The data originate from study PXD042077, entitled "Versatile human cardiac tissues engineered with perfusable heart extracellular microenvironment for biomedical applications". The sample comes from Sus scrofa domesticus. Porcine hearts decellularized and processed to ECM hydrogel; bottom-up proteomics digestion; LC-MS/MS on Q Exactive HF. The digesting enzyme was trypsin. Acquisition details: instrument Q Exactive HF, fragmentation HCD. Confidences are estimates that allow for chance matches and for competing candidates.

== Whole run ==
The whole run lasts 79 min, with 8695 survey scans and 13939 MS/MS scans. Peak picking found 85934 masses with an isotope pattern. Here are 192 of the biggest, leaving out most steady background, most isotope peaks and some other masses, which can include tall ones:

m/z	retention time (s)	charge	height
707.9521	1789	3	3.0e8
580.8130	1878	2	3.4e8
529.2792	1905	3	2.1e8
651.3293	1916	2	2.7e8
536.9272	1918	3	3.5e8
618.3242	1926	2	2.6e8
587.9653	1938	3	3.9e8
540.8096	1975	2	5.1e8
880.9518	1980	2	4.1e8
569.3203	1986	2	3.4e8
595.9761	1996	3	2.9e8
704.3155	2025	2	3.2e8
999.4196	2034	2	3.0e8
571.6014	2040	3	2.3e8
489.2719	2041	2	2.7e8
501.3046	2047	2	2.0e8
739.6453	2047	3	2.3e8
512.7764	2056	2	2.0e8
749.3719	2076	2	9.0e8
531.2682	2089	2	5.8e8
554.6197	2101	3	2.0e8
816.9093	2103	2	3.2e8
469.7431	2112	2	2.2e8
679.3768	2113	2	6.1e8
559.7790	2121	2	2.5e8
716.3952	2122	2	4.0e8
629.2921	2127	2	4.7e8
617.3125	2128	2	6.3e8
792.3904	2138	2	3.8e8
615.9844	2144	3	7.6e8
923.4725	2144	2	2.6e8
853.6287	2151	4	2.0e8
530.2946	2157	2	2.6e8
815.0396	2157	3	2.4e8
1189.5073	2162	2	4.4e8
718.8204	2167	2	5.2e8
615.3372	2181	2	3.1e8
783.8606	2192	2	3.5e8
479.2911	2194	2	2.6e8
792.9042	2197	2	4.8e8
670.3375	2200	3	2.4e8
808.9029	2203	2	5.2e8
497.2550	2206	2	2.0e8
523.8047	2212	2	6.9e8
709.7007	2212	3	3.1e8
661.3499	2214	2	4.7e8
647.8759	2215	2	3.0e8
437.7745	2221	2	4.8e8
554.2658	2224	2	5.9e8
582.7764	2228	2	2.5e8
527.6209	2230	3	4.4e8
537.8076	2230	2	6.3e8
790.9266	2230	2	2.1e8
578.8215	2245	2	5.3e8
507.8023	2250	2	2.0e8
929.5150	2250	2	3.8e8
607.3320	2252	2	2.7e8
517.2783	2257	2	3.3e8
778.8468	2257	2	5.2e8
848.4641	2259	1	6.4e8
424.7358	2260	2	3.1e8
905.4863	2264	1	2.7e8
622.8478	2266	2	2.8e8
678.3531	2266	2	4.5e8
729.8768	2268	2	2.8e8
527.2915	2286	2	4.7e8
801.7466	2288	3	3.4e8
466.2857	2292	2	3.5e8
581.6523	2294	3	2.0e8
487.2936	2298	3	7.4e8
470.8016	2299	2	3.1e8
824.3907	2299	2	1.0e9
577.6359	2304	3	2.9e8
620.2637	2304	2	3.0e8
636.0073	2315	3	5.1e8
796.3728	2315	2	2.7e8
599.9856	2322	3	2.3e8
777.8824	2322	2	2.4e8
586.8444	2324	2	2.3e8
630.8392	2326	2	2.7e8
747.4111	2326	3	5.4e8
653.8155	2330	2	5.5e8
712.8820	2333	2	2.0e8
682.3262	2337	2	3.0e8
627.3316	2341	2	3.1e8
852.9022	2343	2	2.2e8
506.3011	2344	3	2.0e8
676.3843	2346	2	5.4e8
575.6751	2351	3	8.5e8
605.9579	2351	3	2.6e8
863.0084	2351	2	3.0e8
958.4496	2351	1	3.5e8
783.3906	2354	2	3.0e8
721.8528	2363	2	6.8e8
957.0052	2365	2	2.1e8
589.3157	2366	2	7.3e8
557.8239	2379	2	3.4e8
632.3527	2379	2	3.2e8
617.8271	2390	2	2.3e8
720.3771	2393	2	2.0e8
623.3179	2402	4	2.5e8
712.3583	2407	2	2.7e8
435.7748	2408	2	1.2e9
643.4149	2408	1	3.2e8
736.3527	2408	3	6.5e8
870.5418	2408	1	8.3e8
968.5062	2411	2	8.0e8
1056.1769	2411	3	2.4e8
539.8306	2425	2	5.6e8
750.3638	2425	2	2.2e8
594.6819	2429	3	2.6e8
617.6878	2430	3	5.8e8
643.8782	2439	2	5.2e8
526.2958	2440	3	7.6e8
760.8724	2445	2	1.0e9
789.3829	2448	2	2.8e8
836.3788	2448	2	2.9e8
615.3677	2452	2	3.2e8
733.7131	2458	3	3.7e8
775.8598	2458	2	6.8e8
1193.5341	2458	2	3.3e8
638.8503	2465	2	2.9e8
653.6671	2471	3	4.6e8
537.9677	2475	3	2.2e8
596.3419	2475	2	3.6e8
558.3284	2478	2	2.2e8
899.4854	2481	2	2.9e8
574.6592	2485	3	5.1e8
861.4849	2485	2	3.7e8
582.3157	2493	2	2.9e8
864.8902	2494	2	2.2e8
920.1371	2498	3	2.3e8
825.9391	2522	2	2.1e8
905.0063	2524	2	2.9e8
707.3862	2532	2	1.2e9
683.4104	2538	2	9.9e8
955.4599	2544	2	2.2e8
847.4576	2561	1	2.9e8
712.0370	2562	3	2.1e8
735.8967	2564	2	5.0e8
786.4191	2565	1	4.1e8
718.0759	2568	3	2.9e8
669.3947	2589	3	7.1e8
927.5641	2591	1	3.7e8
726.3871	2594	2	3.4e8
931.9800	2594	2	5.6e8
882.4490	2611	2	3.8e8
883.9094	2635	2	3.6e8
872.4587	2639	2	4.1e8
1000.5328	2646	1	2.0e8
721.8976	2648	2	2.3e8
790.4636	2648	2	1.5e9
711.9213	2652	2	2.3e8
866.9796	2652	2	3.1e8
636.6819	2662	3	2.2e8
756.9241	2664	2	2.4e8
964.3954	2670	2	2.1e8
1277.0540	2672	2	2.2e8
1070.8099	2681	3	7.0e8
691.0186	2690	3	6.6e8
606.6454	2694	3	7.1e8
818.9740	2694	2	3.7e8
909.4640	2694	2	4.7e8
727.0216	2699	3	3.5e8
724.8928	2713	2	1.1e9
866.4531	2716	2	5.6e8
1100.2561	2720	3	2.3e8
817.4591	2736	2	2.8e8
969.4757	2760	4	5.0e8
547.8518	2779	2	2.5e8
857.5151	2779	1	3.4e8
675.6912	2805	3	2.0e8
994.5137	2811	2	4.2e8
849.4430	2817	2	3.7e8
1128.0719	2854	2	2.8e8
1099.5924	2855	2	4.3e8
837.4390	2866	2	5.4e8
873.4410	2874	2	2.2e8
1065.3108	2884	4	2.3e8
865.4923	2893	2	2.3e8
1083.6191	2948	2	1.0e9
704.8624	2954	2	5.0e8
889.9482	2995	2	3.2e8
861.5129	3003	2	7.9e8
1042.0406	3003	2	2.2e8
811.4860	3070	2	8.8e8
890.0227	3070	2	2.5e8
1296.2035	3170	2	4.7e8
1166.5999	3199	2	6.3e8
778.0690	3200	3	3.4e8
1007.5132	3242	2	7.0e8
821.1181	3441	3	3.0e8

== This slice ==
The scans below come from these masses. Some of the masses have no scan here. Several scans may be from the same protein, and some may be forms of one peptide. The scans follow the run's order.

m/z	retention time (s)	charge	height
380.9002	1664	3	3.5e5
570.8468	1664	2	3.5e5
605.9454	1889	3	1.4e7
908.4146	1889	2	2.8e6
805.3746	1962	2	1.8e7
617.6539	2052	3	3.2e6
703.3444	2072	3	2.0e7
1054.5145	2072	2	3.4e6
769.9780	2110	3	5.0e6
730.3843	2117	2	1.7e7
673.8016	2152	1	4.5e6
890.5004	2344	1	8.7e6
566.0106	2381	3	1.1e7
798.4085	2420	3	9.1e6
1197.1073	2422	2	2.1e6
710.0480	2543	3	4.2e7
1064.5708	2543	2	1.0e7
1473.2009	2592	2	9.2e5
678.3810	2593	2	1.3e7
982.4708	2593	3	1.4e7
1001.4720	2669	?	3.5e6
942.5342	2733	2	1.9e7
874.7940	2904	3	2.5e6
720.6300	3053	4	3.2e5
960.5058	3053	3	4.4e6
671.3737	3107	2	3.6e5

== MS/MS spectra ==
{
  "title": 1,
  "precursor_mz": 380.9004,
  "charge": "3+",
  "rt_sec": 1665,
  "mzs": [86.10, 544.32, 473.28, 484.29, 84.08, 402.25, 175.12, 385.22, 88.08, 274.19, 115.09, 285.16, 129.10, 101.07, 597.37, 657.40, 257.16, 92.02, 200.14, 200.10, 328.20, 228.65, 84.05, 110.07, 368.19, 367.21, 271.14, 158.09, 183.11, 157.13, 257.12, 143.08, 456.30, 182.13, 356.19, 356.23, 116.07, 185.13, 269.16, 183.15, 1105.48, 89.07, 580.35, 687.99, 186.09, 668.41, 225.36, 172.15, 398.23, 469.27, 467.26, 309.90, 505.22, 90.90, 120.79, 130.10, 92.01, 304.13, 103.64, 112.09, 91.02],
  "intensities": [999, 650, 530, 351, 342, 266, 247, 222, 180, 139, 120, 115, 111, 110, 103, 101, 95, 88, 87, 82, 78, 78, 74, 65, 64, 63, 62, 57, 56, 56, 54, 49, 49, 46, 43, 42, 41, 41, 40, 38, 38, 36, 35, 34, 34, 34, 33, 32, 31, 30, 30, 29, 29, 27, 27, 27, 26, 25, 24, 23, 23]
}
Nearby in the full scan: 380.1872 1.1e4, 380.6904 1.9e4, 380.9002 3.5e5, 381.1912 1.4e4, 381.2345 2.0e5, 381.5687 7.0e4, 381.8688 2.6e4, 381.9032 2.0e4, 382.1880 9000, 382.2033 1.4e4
Peak annotations: {"y_1": 175.12, "y_2": 274.19, "y_3": 402.25, "y_4": 473.28, "y_5": 544.32, "y_6": 657.40, "b_2": 200.14, "b_3": 328.20, "b_4": 385.22, "b_5": 484.29, "b_6": 597.37, "b_7": 668.41, "y_1-NH3": 158.09, "y_2-NH3": 257.16, "b_2-H2O": 182.13, "b_2-NH3": 183.11, "b_4-H2O": 367.21, "b_4-NH3": 368.19, "b_5-NH3": 467.26, "b_6-NH3": 580.35, "a_2": 172.15, "AA-CO internal": 115.09, "AA internal": 143.08, "LA-CO internal": 157.13, "LA internal": 185.13, "QG internal": 186.09, "AQ internal": 200.10, "AQG internal": 257.12, "AAQ internal": 271.14, "QGV internal": 285.16, "AQGV internal": 356.19, "imm Q-NH3": 84.05, "imm K-NH3": 84.08, "imm L/I": 86.10, "imm Q": 101.07, "imm R-NH3": 112.09}
Proposed peptide: KAQGVLAAQVR
Confidence in the match: firm
From: Laminin subunit beta 2 (A0A8D1VWC1)

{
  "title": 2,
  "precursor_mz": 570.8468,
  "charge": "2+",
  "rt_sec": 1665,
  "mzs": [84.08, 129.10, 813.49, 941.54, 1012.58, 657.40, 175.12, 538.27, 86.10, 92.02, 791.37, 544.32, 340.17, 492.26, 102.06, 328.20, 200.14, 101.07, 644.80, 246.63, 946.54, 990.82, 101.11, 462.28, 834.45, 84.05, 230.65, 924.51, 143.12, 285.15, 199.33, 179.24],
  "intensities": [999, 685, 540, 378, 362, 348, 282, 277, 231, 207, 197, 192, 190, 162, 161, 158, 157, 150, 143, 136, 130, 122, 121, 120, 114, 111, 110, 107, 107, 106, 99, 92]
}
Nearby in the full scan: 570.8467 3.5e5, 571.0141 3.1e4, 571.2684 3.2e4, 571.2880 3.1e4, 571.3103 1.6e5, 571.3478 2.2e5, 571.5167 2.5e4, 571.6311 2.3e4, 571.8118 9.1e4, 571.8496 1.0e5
The same neutral mass as scan 1, in a different charge state and at about the same time. Shared peaks include scan 1's b_2, b_3, y_1, y_5 and y_6.
Peak annotations: {"y_1": 175.12, "y_5": 544.32, "y_6": 657.40, "y_8": 813.49, "y_9": 941.54, "y_10": 1012.58, "b_2": 200.14, "b_3": 328.20, "y_9-NH3": 924.51, "a_1": 101.11, "QGV internal": 285.15, "imm Q-NH3": 84.05, "imm K-NH3": 84.08, "imm L/I": 86.10, "imm Q": 101.07}
Proposed peptide: KAQGVLAAQVR
Confidence in the match: firm
From: Laminin subunit beta 2 (A0A8D1VWC1)

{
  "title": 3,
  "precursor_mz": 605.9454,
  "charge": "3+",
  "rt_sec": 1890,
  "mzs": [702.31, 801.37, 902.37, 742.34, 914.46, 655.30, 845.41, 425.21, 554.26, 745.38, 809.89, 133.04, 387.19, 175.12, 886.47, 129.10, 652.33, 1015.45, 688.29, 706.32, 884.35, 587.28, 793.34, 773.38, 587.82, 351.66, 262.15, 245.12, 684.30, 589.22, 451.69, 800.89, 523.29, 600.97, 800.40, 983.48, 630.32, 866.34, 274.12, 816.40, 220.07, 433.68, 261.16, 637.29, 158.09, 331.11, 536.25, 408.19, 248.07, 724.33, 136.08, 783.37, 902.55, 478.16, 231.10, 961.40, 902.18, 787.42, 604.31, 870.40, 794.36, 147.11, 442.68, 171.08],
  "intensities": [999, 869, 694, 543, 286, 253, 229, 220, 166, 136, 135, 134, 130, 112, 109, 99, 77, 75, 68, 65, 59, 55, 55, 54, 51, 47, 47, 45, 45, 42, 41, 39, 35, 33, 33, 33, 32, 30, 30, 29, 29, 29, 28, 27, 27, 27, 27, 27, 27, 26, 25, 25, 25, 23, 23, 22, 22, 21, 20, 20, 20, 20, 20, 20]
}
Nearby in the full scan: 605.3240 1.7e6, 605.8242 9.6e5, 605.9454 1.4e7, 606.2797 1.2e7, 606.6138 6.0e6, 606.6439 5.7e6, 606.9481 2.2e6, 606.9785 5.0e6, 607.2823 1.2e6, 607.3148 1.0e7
Peak annotations: {"y_1": 175.12, "y_2": 262.15, "y_3": 425.21, "y_4": 554.26, "y_5": 655.30, "y_6": 742.34, "y_7": 902.37, "y_7++": 451.69, "y_8": 1015.45, "b_5": 587.28, "b_6": 702.31, "b_6++": 351.66, "b_7": 801.37, "b_8": 914.46, "y_1-NH3": 158.09, "y_2-NH3": 245.12, "y_3-NH3": 408.19, "y_4-H2O": 536.25, "y_5-H2O": 637.29, "y_6-H2O": 724.33, "y_7-H2O++": 442.68, "b_6-H2O": 684.30, "b_7-H2O": 783.37, "a_7": 773.38, "C[+57.0215]S-CO internal": 220.07, "TE internal": 231.10, "C[+57.0215]S internal": 248.07, "IC[+57.0215] internal": 274.12, "C[+57.0215]STE internal": 478.16, "imm C(cam)": 133.04, "imm Y": 136.08}
Proposed peptide: ISRDDDVIC[+57.0215]STEYSR
Confidence in the match: firm
From: Laminin subunit alpha-5 (A0A480MW82)

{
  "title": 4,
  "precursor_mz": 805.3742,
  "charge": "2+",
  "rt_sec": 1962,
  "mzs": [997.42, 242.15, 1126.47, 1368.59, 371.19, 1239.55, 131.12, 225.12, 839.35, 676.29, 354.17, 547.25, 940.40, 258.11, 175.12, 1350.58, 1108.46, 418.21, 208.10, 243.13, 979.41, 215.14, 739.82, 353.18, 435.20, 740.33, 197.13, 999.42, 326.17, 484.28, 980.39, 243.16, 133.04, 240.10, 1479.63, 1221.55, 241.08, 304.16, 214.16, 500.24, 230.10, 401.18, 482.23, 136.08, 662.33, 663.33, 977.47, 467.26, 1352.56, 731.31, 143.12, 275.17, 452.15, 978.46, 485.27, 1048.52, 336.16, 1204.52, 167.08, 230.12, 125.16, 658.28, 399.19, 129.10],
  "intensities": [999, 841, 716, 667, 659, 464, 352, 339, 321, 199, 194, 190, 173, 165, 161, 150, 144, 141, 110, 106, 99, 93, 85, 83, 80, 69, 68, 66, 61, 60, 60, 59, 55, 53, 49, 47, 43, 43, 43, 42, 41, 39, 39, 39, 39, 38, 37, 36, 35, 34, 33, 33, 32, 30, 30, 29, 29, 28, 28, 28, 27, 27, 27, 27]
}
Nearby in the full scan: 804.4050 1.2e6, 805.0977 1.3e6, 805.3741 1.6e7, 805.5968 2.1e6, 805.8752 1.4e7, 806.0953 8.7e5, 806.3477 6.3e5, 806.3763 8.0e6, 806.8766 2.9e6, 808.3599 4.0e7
Peak annotations: {"y_1": 175.12, "y_2": 304.16, "y_3": 418.21, "y_4": 547.25, "y_5": 676.29, "y_6": 839.35, "y_7": 940.40, "y_8": 997.42, "y_9": 1126.47, "y_10": 1239.55, "y_11": 1368.59, "b_2": 242.15, "b_3": 371.19, "b_4": 484.28, "y_3-NH3": 401.18, "y_5-H2O": 658.28, "y_8-H2O": 979.41, "y_8-NH3": 980.39, "y_9-H2O": 1108.46, "y_10-H2O": 1221.55, "y_11-H2O": 1350.58, "y_12-NH3": 1479.63, "y_12-H2O++": 739.82, "b_2-NH3": 225.12, "b_3-H2O": 353.18, "b_3-NH3": 354.17, "b_4-NH3": 467.26, "a_2": 214.16, "EL-CO internal": 215.14, "QE-CO internal": 230.12, "QE-H2O internal": 240.10, "EL internal": 243.13, "QE internal": 258.11, "QELE internal": 500.24, "imm Y": 136.08}
Proposed peptide: LQELEGTYEENER
Confidence in the match: firm
From: Laminin subunit beta 2 (A0A8D1VWC1)
Likely interfering peptide: C[+57.0215]PPGFTQHHTAC[+57.0215]IDNNEC[+57.0215]TSDINLC[+57.0215]GAK/4 at m/z 805.10, with y_3 275.17, y_4 435.20, y_6 662.33, y_9 977.47

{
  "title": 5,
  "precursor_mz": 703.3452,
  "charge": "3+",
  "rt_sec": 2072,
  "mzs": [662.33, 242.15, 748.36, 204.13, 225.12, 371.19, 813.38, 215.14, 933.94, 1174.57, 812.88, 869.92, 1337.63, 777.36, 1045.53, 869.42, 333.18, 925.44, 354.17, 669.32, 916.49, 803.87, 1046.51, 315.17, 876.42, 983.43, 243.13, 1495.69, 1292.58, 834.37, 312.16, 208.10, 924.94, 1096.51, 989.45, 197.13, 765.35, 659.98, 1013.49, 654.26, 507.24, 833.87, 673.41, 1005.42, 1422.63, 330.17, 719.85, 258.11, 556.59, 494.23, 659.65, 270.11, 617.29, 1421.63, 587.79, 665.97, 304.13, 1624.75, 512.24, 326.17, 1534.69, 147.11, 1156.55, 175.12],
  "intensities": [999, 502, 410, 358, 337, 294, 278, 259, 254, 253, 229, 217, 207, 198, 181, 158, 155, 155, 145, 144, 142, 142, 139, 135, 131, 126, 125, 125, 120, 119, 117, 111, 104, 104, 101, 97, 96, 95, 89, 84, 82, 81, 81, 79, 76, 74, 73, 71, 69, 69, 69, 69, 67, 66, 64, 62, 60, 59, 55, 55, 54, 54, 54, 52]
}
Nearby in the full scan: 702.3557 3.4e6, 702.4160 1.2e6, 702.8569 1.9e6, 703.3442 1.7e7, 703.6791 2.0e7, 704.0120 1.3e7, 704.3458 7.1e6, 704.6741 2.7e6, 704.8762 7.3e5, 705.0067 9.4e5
Against scan 4, the neutral mass is about 498.28 Da heavier. Recurring here: that scan's b_2 and b_3. Moved by the same mass: scan 4's y_1 to 673.41 (y_6 here), y_3 to 916.49 (y_8 here), y_4 to 1045.53 (y_9 here), y_5 to 1174.57 (y_10 here), y_6 to 1337.63 (y_11 here).
Peak annotations: {"y_1": 147.11, "y_2": 204.13, "y_3": 333.18, "y_6": 673.41, "y_8": 916.49, "y_9": 1045.53, "y_10": 1174.57, "y_10++": 587.79, "y_11": 1337.63, "y_11++": 669.32, "y_12++": 719.85, "y_13++": 748.36, "y_14": 1624.75, "y_14++": 812.88, "y_15++": 869.42, "y_16++": 933.94, "b_2": 242.15, "b_3": 371.19, "y_3-H2O": 315.17, "y_10-H2O": 1156.55, "y_14-H2O++": 803.87, "y_16-H2O++": 924.94, "y_16-NH3++": 925.44, "y_17-NH3++": 989.45, "b_2-NH3": 225.12, "b_3-NH3": 354.17, "EL-CO internal": 215.14, "EL internal": 243.13, "QE internal": 258.11, "y_14++ 13C": 813.38, "y_15++ 13C": 869.92}
Proposed peptide: LQELEGTYEENERALEGK
Confidence in the match: firm
From: Laminin subunit beta 2 (A0A8D1VWC1)

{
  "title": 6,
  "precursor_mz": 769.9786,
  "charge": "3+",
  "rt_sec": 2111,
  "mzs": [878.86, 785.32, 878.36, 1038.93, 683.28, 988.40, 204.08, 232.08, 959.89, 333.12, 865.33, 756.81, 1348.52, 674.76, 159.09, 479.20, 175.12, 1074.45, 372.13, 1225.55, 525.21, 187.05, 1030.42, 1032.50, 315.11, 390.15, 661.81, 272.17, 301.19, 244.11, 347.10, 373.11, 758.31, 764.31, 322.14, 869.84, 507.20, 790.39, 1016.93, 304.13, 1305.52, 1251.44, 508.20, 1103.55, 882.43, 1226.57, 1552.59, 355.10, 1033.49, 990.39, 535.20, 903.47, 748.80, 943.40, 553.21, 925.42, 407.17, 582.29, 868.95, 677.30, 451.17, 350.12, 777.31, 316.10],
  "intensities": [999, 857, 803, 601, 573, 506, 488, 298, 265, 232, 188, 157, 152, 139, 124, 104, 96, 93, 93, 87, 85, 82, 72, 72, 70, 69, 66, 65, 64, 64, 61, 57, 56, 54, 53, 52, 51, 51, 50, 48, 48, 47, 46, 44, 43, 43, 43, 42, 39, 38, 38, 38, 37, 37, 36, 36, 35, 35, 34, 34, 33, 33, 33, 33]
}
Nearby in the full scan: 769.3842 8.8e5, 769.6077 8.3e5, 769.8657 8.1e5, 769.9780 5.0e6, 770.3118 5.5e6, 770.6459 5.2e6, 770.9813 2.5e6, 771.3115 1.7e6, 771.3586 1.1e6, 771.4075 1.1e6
Peak annotations: {"y_1": 175.12, "y_4": 479.20, "y_7": 865.33, "y_11++": 683.28, "y_12++": 756.81, "y_13++": 785.32, "y_14++": 878.36, "y_15++": 959.89, "y_16++": 988.40, "y_17++": 1038.93, "y_18++": 1074.45, "b_2": 232.08, "b_3": 333.12, "b_4": 390.15, "b_5": 553.21, "y_11-NH3": 1348.52, "y_11-NH3++": 674.76, "y_14-NH3++": 869.84, "y_17-NH3++": 1030.42, "b_3-H2O": 315.11, "b_4-H2O": 372.13, "a_2": 204.08, "a_5": 525.21, "parent-NH3+++": 764.31, "WG internal": 244.11, "GYW internal": 407.17, "PSC[+57.0215]RPC[+57.0215] internal": 758.31, "imm W": 159.09, "y_14++ 13C": 878.86}
Proposed peptide: C[+57.0215]ATGYWGFPSC[+57.0215]RPC[+57.0215]EC[+57.0215]SGR
Confidence in the match: firm
From: Laminin subunit alpha-5 (A0A480MW82)

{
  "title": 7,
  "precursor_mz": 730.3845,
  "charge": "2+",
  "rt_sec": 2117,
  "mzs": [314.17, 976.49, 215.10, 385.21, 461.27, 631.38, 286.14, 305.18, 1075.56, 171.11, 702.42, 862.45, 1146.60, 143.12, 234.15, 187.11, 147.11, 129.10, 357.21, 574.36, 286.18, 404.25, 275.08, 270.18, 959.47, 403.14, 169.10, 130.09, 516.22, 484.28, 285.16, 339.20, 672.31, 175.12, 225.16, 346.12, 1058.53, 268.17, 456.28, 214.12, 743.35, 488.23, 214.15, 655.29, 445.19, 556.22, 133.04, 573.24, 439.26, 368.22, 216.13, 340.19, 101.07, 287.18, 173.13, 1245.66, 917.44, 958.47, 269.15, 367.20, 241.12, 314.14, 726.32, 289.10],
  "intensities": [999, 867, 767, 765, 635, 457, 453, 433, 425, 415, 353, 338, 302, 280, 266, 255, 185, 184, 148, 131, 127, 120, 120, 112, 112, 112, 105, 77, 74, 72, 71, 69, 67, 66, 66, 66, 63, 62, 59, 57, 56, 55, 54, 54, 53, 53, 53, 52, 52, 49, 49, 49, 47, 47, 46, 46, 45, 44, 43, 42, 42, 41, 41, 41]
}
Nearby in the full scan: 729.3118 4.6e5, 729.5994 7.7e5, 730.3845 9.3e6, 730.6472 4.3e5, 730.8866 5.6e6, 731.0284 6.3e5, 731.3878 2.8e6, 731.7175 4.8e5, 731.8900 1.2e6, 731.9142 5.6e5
Peak annotations: {"y_1": 147.11, "y_2": 234.15, "y_3": 305.18, "y_4": 404.25, "y_5": 461.27, "y_6": 574.36, "y_7": 631.38, "y_8": 702.42, "y_9": 862.45, "y_10": 976.49, "y_11": 1075.56, "y_12": 1146.60, "y_13": 1245.66, "b_2": 215.10, "b_3": 314.17, "b_4": 385.21, "b_5": 484.28, "y_1-H2O": 129.10, "y_1-NH3": 130.09, "y_2-H2O": 216.13, "y_3-H2O": 287.18, "y_10-NH3": 959.47, "y_11-NH3": 1058.53, "b_4-H2O": 367.20, "a_2": 187.11, "a_3": 286.18, "a_4": 357.21, "a_5": 456.28, "VA-CO internal": 143.12, "VA internal": 171.11, "VN internal": 214.12, "VAV internal": 270.18, "NC[+57.0215] internal": 275.08, "AVN internal": 285.16, "DVA internal": 286.14, "C[+57.0215]AG internal": 289.10, "NC[+57.0215]A internal": 346.12, "NC[+57.0215]AG internal": 403.14, "AVNC[+57.0215] internal": 445.19, "imm C(cam)": 133.04}
Proposed peptide: VDVAVNC[+57.0215]AGIGVASK
Confidence in the match: firm
From: 3-hydroxyacyl-CoA dehydrogenase type-2 (HSD17B10, A0A8D1WB63)

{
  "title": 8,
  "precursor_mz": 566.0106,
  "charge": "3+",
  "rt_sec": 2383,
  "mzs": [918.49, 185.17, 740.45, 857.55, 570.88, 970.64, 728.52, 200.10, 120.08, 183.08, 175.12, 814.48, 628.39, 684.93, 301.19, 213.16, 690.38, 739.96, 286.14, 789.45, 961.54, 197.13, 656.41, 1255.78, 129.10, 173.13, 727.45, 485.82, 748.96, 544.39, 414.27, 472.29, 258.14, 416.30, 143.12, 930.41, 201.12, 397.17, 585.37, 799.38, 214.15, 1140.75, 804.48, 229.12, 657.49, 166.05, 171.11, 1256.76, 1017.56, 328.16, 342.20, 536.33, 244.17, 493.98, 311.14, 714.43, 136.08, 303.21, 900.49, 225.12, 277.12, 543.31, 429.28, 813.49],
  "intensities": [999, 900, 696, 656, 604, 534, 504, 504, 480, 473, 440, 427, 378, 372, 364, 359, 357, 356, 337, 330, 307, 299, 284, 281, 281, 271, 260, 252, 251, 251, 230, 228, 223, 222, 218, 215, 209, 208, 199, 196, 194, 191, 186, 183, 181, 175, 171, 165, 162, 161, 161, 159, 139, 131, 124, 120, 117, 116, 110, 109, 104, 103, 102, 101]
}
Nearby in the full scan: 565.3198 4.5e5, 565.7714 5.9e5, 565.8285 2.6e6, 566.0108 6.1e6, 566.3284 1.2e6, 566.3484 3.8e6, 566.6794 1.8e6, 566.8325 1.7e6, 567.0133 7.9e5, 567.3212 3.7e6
Peak annotations: {"y_1": 175.12, "y_2": 303.21, "y_3": 416.30, "y_4": 544.39, "y_6": 728.52, "y_7": 857.55, "y_7++": 429.28, "y_8": 970.64, "y_8++": 485.82, "y_10": 1140.75, "y_10++": 570.88, "y_11": 1255.78, "y_11++": 628.39, "y_12++": 684.93, "y_13++": 748.96, "b_2": 200.10, "b_3": 328.16, "y_13-H2O++": 739.96, "y_13-NH3++": 740.45, "y_14-NH3++": 804.48, "b_2-NH3": 183.08, "b_3-NH3": 311.14, "LD-CO internal": 201.12, "LD internal": 229.12, "LDG internal": 286.14}
Proposed peptide: AQQLDGLLEALKLKR
Confidence in the match: firm
From: Laminin subunit beta 2 (A0A8D1VWC1)
Likely interfering peptide: VAFSAALSLPR/2 at m/z 566.33, with b_2 171.11, y_4 472.29, y_5 585.37, y_6 656.41, y_7 727.45, y_8 814.48, y_9 961.54

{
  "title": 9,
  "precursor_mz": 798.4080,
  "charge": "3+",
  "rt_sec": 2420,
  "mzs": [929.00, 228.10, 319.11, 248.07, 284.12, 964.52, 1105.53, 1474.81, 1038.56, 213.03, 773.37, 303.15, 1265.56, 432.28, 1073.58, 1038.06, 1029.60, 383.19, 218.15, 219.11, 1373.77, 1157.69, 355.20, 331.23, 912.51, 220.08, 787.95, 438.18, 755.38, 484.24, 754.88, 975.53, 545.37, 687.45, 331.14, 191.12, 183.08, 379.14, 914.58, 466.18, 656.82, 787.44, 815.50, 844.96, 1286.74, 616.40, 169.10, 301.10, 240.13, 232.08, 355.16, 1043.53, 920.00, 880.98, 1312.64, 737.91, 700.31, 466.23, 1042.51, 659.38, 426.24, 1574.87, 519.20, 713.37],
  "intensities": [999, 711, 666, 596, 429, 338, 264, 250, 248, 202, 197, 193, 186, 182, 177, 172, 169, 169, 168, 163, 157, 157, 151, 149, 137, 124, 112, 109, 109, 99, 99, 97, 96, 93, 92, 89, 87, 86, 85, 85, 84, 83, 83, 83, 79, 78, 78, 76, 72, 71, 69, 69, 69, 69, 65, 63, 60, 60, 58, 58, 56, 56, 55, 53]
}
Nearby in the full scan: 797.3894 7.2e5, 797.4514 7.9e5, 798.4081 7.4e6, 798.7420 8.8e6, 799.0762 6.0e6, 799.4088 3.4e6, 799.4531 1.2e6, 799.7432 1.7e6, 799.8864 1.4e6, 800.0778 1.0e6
Peak annotations: {"y_2": 218.15, "y_3": 331.23, "y_4": 432.28, "y_5": 545.37, "y_6": 616.40, "y_7": 687.45, "y_8": 815.50, "y_9": 914.58, "y_10": 1029.60, "y_11": 1157.69, "y_12": 1286.74, "y_13": 1373.77, "y_14": 1474.81, "y_14++": 737.91, "y_15++": 787.44, "y_16++": 844.96, "y_18++": 929.00, "y_19++": 964.52, "y_20++": 1038.06, "y_21++": 1073.58, "b_2": 248.07, "b_3": 319.11, "b_4": 466.18, "y_18-H2O++": 920.00, "b_3-H2O": 301.10, "b_5-H2O": 519.20, "a_2": 220.08, "a_4": 438.18, "AP internal": 169.10, "AF-CO internal": 191.12, "AF internal": 219.11, "C[+57.0215]A internal": 232.08, "APA internal": 240.13, "PAD internal": 284.12, "APAD internal": 355.16, "C[+57.0215]AF internal": 379.14, "PADV internal": 383.19, "PADVT internal": 484.24, "y_15++ 13C": 787.95, "y_20++ 13C": 1038.56}
Proposed peptide: SC[+57.0215]AFAPADVTSEKDVQAALTLAK
Confidence in the match: firm
From: 3-hydroxyacyl-CoA dehydrogenase type-2 (HSD17B10, A0A8D1WB63)

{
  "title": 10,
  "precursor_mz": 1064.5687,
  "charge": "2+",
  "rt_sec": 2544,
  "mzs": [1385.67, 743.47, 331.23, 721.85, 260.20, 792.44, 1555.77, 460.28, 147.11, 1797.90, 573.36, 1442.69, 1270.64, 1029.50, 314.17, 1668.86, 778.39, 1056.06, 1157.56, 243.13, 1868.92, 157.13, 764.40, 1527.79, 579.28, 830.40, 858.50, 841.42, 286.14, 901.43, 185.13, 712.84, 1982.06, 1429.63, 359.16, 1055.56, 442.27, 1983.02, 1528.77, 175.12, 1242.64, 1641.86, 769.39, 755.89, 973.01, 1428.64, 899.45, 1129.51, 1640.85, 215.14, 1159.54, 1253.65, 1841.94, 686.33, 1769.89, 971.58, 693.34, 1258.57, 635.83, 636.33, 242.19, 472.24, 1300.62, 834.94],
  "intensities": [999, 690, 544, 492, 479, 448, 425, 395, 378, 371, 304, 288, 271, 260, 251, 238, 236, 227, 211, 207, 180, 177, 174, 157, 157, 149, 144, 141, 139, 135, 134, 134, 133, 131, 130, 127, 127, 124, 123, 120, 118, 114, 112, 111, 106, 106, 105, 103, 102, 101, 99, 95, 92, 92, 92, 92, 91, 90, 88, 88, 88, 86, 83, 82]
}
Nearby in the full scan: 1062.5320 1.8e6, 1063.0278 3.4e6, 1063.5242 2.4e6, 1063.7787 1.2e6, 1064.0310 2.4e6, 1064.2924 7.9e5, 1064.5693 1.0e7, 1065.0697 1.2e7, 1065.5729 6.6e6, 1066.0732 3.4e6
Peak annotations: {"y_1": 147.11, "y_2": 260.20, "y_3": 331.23, "y_4": 460.28, "y_5": 573.36, "y_7": 743.47, "y_8": 858.50, "y_9": 971.58, "y_14++": 792.44, "b_2": 185.13, "b_8": 830.40, "b_9": 901.43, "b_10": 1029.50, "b_11": 1157.56, "b_11++": 579.28, "b_12": 1270.64, "b_12++": 635.83, "b_13": 1385.67, "b_13++": 693.34, "b_14": 1442.69, "b_14++": 721.85, "b_15": 1555.77, "b_15++": 778.39, "b_16": 1668.86, "b_16++": 834.94, "b_17": 1797.90, "b_17++": 899.45, "b_18": 1868.92, "y_2-H2O": 242.19, "y_4-H2O": 442.27, "b_14-H2O++": 712.84, "b_15-H2O++": 769.39, "a_2": 157.13, "parent-H2O++": 1055.56, "parent-NH3++": 1056.06, "LE-CO internal": 215.14, "LE internal": 243.13, "LDG internal": 286.14, "LEA internal": 314.17, "b_12++ 13C": 636.33}
Proposed peptide: ALSSADERAQQLDGLLEALK
Confidence in the match: firm
From: Laminin subunit beta 2 (A0A8D1VWC1)

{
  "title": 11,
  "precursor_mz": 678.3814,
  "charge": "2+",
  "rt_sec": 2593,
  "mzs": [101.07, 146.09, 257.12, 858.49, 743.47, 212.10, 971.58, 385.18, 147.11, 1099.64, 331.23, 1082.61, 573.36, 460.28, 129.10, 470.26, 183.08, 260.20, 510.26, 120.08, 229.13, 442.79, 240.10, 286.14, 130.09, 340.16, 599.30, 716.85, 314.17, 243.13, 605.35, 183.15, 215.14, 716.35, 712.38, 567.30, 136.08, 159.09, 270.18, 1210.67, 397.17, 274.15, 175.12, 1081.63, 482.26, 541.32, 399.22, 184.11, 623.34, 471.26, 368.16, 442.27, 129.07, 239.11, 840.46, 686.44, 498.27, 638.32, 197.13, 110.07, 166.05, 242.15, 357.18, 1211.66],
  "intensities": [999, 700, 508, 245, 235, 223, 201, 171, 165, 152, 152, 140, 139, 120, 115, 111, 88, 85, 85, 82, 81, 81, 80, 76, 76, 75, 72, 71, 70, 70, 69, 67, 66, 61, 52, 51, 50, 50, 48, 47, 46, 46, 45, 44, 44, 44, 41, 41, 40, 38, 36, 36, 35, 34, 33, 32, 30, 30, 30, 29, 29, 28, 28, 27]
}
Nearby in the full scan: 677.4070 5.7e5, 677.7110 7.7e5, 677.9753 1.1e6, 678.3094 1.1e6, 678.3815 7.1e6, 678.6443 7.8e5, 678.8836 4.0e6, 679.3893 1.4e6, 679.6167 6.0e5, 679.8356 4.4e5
Relative to scan 10, this peptide measures about 772.37 Da lighter. Shared peaks include that scan's y_1, y_2, y_3, y_4, y_5, y_7, y_8 and y_9. Moved by the same mass: that scan's b_10 to 257.12 (b_2 here), b_11 to 385.18 (b_3 here), b_12 to 498.27 (b_4 here).
Peak annotations: {"y_1": 147.11, "y_2": 260.20, "y_3": 331.23, "y_4": 460.28, "y_5": 573.36, "y_6": 686.44, "y_7": 743.47, "y_8": 858.49, "y_9": 971.58, "y_10": 1099.64, "b_1": 129.07, "b_2": 257.12, "b_3": 385.18, "b_4": 498.27, "y_1-H2O": 129.10, "y_1-NH3": 130.09, "y_4-H2O": 442.27, "y_10-H2O": 1081.63, "y_10-NH3": 1082.61, "y_10-H2O++": 541.32, "y_11-NH3": 1210.67, "y_11-H2O++": 605.35, "b_2-H2O": 239.11, "b_2-NH3": 240.10, "b_3-NH3": 368.16, "a_1": 101.07, "a_2": 229.13, "LE-CO internal": 215.14, "QL internal": 242.15, "LE internal": 243.13, "LDG internal": 286.14, "LEA internal": 314.17, "QLD internal": 357.18, "LDGL internal": 399.22}
Proposed peptide: [+57.0215]-AQQLDGLLEALK
Confidence in the match: fair
From: Laminin subunit beta 2 (A0A8D1VWC1), if the peptide is right

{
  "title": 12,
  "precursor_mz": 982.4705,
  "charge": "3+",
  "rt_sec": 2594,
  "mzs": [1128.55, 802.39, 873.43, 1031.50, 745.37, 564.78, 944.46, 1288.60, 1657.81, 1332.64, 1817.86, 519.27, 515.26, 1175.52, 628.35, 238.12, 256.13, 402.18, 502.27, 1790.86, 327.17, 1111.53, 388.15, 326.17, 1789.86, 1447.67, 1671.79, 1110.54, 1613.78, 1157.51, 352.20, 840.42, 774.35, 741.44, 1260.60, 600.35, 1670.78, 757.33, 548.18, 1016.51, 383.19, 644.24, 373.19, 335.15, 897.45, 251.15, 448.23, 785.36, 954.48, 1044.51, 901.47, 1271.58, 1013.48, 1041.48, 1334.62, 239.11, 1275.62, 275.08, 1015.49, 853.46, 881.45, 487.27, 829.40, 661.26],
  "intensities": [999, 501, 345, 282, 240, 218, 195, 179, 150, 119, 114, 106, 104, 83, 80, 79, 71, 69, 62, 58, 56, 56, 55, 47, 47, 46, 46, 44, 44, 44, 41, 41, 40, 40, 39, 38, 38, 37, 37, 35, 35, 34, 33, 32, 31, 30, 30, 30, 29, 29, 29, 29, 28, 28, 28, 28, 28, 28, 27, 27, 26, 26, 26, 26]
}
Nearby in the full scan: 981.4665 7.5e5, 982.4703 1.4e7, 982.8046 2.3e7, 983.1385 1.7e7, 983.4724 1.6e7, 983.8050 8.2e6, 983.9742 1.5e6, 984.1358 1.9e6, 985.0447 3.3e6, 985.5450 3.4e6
Peak annotations: {"y_2": 335.15, "y_3": 448.23, "y_4": 519.27, "y_6": 745.37, "y_6++": 373.19, "y_7": 802.39, "y_8": 873.43, "y_9": 944.46, "y_10": 1031.50, "y_11": 1128.55, "y_11++": 564.78, "y_12": 1275.62, "y_13": 1332.64, "y_14": 1447.67, "y_16": 1657.81, "y_16++": 829.40, "y_18++": 954.48, "b_4": 388.15, "b_5": 548.18, "b_6": 661.26, "b_7": 774.35, "b_10": 1175.52, "b_11": 1288.60, "b_15": 1670.78, "b_16": 1817.86, "y_7-NH3": 785.36, "y_10-H2O": 1013.48, "y_11-H2O": 1110.54, "y_11-NH3": 1111.53, "b_6-NH3": 644.24, "b_7-NH3": 757.33, "b_10-H2O": 1157.51, "b_11-NH3": 1271.58, "a_11": 1260.60, "a_16": 1789.86, "PSA-H2O internal": 238.12, "TH internal": 239.11, "HL internal": 251.15, "PSA internal": 256.13, "NC[+57.0215] internal": 275.08, "PLD internal": 326.17, "PSAA internal": 327.17, "THL internal": 352.20, "PLDG internal": 383.19, "YTH internal": 402.18, "LYTH internal": 515.26, "b_15 13C": 1671.79, "a_16 13C": 1790.86}
Proposed peptide: SGENC[+57.0215]LLYTHLPLDGFPSAAGPEALC[+57.0215]R
Confidence in the match: firm
From: Laminin subunit alpha-5 (A0A480MW82)

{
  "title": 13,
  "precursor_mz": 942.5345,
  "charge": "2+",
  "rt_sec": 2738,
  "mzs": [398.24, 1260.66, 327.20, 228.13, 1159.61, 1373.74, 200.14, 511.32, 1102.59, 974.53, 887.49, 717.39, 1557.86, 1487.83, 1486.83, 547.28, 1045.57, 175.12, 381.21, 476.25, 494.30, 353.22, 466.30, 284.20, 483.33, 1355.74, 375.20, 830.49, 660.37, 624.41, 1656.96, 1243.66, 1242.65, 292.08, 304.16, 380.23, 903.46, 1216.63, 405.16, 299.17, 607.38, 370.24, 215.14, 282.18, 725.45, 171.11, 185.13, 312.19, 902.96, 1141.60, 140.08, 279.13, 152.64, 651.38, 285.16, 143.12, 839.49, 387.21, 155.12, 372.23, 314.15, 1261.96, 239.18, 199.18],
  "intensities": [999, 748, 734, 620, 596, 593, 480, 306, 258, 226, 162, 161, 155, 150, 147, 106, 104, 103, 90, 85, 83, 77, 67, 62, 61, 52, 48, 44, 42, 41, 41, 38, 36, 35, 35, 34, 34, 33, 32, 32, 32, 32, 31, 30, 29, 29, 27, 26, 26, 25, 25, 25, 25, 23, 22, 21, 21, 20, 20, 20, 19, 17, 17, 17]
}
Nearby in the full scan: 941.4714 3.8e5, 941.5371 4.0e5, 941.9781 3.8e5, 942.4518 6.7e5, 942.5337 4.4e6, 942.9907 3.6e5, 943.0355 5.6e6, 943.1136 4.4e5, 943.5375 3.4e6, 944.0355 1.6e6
Peak annotations: {"y_1": 175.12, "y_2": 304.16, "y_3": 375.20, "y_4": 476.25, "y_5": 547.28, "y_6": 660.37, "y_7": 717.39, "y_9": 887.49, "y_10": 974.53, "y_11": 1045.57, "y_12": 1102.59, "y_13": 1159.61, "y_14": 1260.66, "y_15": 1373.74, "y_16": 1486.83, "y_17": 1557.86, "b_2": 228.13, "b_3": 327.20, "b_4": 398.24, "b_5": 511.32, "b_6": 624.41, "b_7": 725.45, "b_9": 839.49, "y_13-H2O": 1141.60, "y_14-H2O": 1242.65, "y_15-H2O": 1355.74, "b_4-H2O": 380.23, "a_2": 200.14, "a_4": 370.24, "a_5": 483.33, "VA-CO internal": 143.12, "VA internal": 171.11, "AI internal": 185.13, "IT internal": 215.14, "LVA internal": 284.20, "y_14-H2O 13C": 1243.66, "y_16 13C": 1487.83}
Proposed peptide: [+57.0215]-GLVAIITGGASGLGLATAER
Confidence in the match: fair
From: 3-hydroxyacyl-CoA dehydrogenase type-2 (HSD17B10, A0A8D1WB63), if the peptide is right

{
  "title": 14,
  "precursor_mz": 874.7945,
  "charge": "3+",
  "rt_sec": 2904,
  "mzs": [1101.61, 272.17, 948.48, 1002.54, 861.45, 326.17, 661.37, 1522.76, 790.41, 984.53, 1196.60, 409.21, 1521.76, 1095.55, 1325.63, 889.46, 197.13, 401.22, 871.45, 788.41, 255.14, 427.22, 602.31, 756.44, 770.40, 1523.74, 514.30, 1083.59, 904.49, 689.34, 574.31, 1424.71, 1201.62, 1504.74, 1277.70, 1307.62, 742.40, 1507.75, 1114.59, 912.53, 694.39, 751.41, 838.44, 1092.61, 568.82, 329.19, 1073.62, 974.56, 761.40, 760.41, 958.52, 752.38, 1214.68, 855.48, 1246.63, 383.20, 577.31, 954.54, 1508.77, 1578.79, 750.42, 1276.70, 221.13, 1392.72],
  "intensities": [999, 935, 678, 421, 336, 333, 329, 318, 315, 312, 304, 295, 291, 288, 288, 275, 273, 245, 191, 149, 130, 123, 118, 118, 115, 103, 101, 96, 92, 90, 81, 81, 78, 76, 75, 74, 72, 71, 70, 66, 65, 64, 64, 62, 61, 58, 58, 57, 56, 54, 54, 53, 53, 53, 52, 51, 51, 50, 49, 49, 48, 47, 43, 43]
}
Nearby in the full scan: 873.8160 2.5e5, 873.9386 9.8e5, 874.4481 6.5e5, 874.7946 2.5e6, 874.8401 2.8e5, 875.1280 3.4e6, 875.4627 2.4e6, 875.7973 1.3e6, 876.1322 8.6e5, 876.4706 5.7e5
Peak annotations: {"y_2": 272.17, "y_3": 401.22, "y_4": 514.30, "y_5": 661.37, "y_6": 790.41, "y_7": 861.45, "y_8": 948.48, "y_9": 1095.55, "y_10": 1196.60, "y_11": 1325.63, "y_12": 1424.71, "y_13": 1521.76, "b_4": 602.31, "b_5": 689.34, "b_6": 788.41, "b_7": 889.46, "b_8": 1002.54, "b_9": 1101.61, "y_2-NH3": 255.14, "y_3-H2O": 383.20, "y_11-H2O": 1307.62, "y_13-NH3": 1504.74, "y_13-H2O++": 752.38, "y_17-H2O++": 958.52, "b_6-H2O": 770.40, "b_7-H2O": 871.45, "b_8-H2O": 984.53, "b_9-H2O": 1083.59, "a_4": 574.31, "a_6": 760.41, "a_9": 1073.62, "VP internal": 197.13, "PVE internal": 326.17, "PVET internal": 427.22, "y_13 13C": 1522.76}
Proposed peptide: [+57.0215]-FFLHSVTLVPVETFSAEFLEPR
Confidence in the match: tentative
Could also be: FFLH[+57.0215]SVTLVPVETFSAEFLEPR - speculative
These differ only in where the modification sits.
From: Laminin subunit alpha-5 (A0A480MW82), if the peptide is right

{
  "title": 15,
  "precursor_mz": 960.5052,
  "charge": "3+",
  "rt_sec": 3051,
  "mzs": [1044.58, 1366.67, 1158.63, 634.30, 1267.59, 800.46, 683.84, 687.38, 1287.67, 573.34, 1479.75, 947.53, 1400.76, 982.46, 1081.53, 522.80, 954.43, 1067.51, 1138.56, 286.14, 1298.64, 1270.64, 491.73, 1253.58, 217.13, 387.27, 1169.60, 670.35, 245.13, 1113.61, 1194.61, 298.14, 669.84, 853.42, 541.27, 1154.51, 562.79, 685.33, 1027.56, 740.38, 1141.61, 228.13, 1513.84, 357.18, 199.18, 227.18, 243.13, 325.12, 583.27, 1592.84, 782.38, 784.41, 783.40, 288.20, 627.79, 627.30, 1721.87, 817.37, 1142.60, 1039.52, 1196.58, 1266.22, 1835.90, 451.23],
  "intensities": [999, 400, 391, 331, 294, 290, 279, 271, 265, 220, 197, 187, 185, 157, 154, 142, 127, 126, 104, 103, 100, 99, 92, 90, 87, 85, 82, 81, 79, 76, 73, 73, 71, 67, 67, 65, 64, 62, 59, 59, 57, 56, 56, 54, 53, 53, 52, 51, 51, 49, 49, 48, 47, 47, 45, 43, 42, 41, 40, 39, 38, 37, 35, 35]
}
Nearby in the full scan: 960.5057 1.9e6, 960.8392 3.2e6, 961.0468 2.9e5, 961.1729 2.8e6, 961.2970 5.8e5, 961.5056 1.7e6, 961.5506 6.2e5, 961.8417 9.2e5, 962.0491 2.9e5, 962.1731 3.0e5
Peak annotations: {"y_2": 288.20, "y_3": 387.27, "y_5": 573.34, "y_6": 687.38, "y_7": 800.46, "y_8": 947.53, "y_9": 1044.58, "y_9++": 522.80, "y_10": 1158.63, "y_11": 1287.67, "y_12": 1400.76, "y_13": 1513.84, "b_3": 286.14, "b_6": 583.27, "b_8": 817.37, "b_9": 954.43, "b_10": 1067.51, "b_11": 1138.56, "b_12": 1267.59, "b_12++": 634.30, "b_13": 1366.67, "b_13++": 683.84, "b_14": 1479.75, "b_14++": 740.38, "b_15": 1592.84, "b_16": 1721.87, "y_6-NH3": 670.35, "y_9-NH3": 1027.56, "y_10-NH3": 1141.61, "y_11-NH3": 1270.64, "a_10": 1039.52, "II-CO internal": 199.18, "PF-CO internal": 217.13, "II internal": 227.18, "LN internal": 228.13, "IE internal": 243.13, "PF internal": 245.13, "PAE internal": 298.14, "IEN internal": 357.18, "HLAQ[+0.9840] internal": 451.23}
Proposed peptide: LGDPAEYAHLAQ[+0.9840]VIIENPFLNGEVIR
Confidence in the match: firm
From: 3-hydroxyacyl-CoA dehydrogenase type-2 (HSD17B10, A0A8D1WB63)

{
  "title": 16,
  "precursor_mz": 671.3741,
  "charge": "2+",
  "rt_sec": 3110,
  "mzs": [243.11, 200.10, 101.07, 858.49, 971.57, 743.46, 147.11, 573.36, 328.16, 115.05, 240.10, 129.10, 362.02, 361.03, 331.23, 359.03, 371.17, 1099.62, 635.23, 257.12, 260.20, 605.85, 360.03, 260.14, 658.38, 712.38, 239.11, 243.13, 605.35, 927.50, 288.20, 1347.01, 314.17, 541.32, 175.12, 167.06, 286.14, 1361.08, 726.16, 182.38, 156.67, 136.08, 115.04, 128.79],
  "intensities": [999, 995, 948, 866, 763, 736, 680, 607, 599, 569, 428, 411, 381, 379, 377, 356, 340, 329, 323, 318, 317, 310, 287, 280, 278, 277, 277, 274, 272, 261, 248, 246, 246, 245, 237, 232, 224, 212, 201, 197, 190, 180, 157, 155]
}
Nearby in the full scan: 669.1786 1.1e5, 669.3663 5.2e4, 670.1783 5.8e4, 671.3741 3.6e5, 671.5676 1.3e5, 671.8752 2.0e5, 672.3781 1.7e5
Relative to scan 10, this peptide measures about 786.39 Da lighter. Shared peaks include that scan's y_1, y_2, y_3, y_5, y_7, y_8 and y_9. Shifted by that mass: scan 10's b_10 to 243.11 (b_2 here), b_11 to 371.17 (b_3 here).
Peak annotations: {"y_1": 147.11, "y_2": 260.20, "y_3": 331.23, "y_5": 573.36, "y_7": 743.46, "y_8": 858.49, "y_9": 971.57, "y_10": 1099.62, "b_1": 115.05, "b_2": 243.11, "b_3": 371.17, "y_1-H2O": 129.10, "y_10-H2O++": 541.32, "y_11-H2O++": 605.35, "y_11-NH3++": 605.85, "LE internal": 243.13, "QQ internal": 257.12, "LDG internal": 286.14, "LEA internal": 314.17, "imm Q": 101.07}
Proposed peptide: [+43.0058]-AQQLDGLLEALK
Confidence in the match: good
From: Laminin subunit beta 2 (A0A8D1VWC1)

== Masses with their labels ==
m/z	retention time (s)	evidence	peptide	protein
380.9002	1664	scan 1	KAQGVLAAQVR	Laminin subunit beta 2 (A0A8D1VWC1)
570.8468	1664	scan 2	KAQGVLAAQVR	Laminin subunit beta 2 (A0A8D1VWC1)
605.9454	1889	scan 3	ISRDDDVIC[+57.0215]STEYSR	Laminin subunit alpha-5 (A0A480MW82)
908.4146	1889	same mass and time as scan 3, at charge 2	ISRDDDVIC[+57.0215]STEYSR	Laminin subunit alpha-5 (A0A480MW82)
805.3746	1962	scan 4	LQELEGTYEENER	Laminin subunit beta 2 (A0A8D1VWC1)
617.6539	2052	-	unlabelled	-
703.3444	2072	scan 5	LQELEGTYEENERALEGK	Laminin subunit beta 2 (A0A8D1VWC1)
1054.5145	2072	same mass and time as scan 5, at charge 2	LQELEGTYEENERALEGK	Laminin subunit beta 2 (A0A8D1VWC1)
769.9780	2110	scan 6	C[+57.0215]ATGYWGFPSC[+57.0215]RPC[+57.0215]EC[+57.0215]SGR	Laminin subunit alpha-5 (A0A480MW82)
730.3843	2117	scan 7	VDVAVNC[+57.0215]AGIGVASK	HSD17B10
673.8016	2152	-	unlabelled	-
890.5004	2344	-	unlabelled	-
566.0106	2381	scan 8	AQQLDGLLEALKLKR	Laminin subunit beta 2 (A0A8D1VWC1)
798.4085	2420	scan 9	SC[+57.0215]AFAPADVTSEKDVQAALTLAK	HSD17B10
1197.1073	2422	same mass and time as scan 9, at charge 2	SC[+57.0215]AFAPADVTSEKDVQAALTLAK	HSD17B10
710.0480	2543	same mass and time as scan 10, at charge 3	ALSSADERAQQLDGLLEALK	Laminin subunit beta 2 (A0A8D1VWC1)
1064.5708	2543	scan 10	ALSSADERAQQLDGLLEALK	Laminin subunit beta 2 (A0A8D1VWC1)
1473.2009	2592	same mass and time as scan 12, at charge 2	SGENC[+57.0215]LLYTHLPLDGFPSAAGPEALC[+57.0215]R	Laminin subunit alpha-5 (A0A480MW82)
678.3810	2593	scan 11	[+57.0215]-AQQLDGLLEALK (uncertain)	Laminin subunit beta 2 (A0A8D1VWC1), if the peptide is right
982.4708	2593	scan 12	SGENC[+57.0215]LLYTHLPLDGFPSAAGPEALC[+57.0215]R	Laminin subunit alpha-5 (A0A480MW82)
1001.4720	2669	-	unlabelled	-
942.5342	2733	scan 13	[+57.0215]-GLVAIITGGASGLGLATAER (uncertain)	HSD17B10, if the peptide is right
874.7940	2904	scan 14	[+57.0215]-FFLHSVTLVPVETFSAEFLEPR (uncertain)	Laminin subunit alpha-5 (A0A480MW82), if the peptide is right
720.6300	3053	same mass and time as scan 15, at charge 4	LGDPAEYAHLAQ[+0.9840]VIIENPFLNGEVIR	HSD17B10
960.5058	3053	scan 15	LGDPAEYAHLAQ[+0.9840]VIIENPFLNGEVIR	HSD17B10
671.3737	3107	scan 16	[+43.0058]-AQQLDGLLEALK	Laminin subunit beta 2 (A0A8D1VWC1)

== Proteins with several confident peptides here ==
- Scans 1, 2, 4, 5, 8, 10 and 16: 6 peptides of Laminin subunit beta 2 (A0A8D1VWC1). These scans cover residues 1735-1757, 1803-1813 and 1835-1852 of its 1881 residues. Scan 11 may belong here too.
- Scans 3, 6 and 12: 3 peptides of Laminin subunit alpha-5 (A0A480MW82). These scans cover residues 206-220, 1037-1063 and 1468-1486 of its 3695 residues. Scan 14 may belong here too.
- Scans 7, 9 and 15: 3 peptides of 3-hydroxyacyl-CoA dehydrogenase type-2 (HSD17B10, A0A8D1WB63). These scans cover residues 89-111, 117-131 and 259-284 of its 293 residues. Scan 13 may belong here too.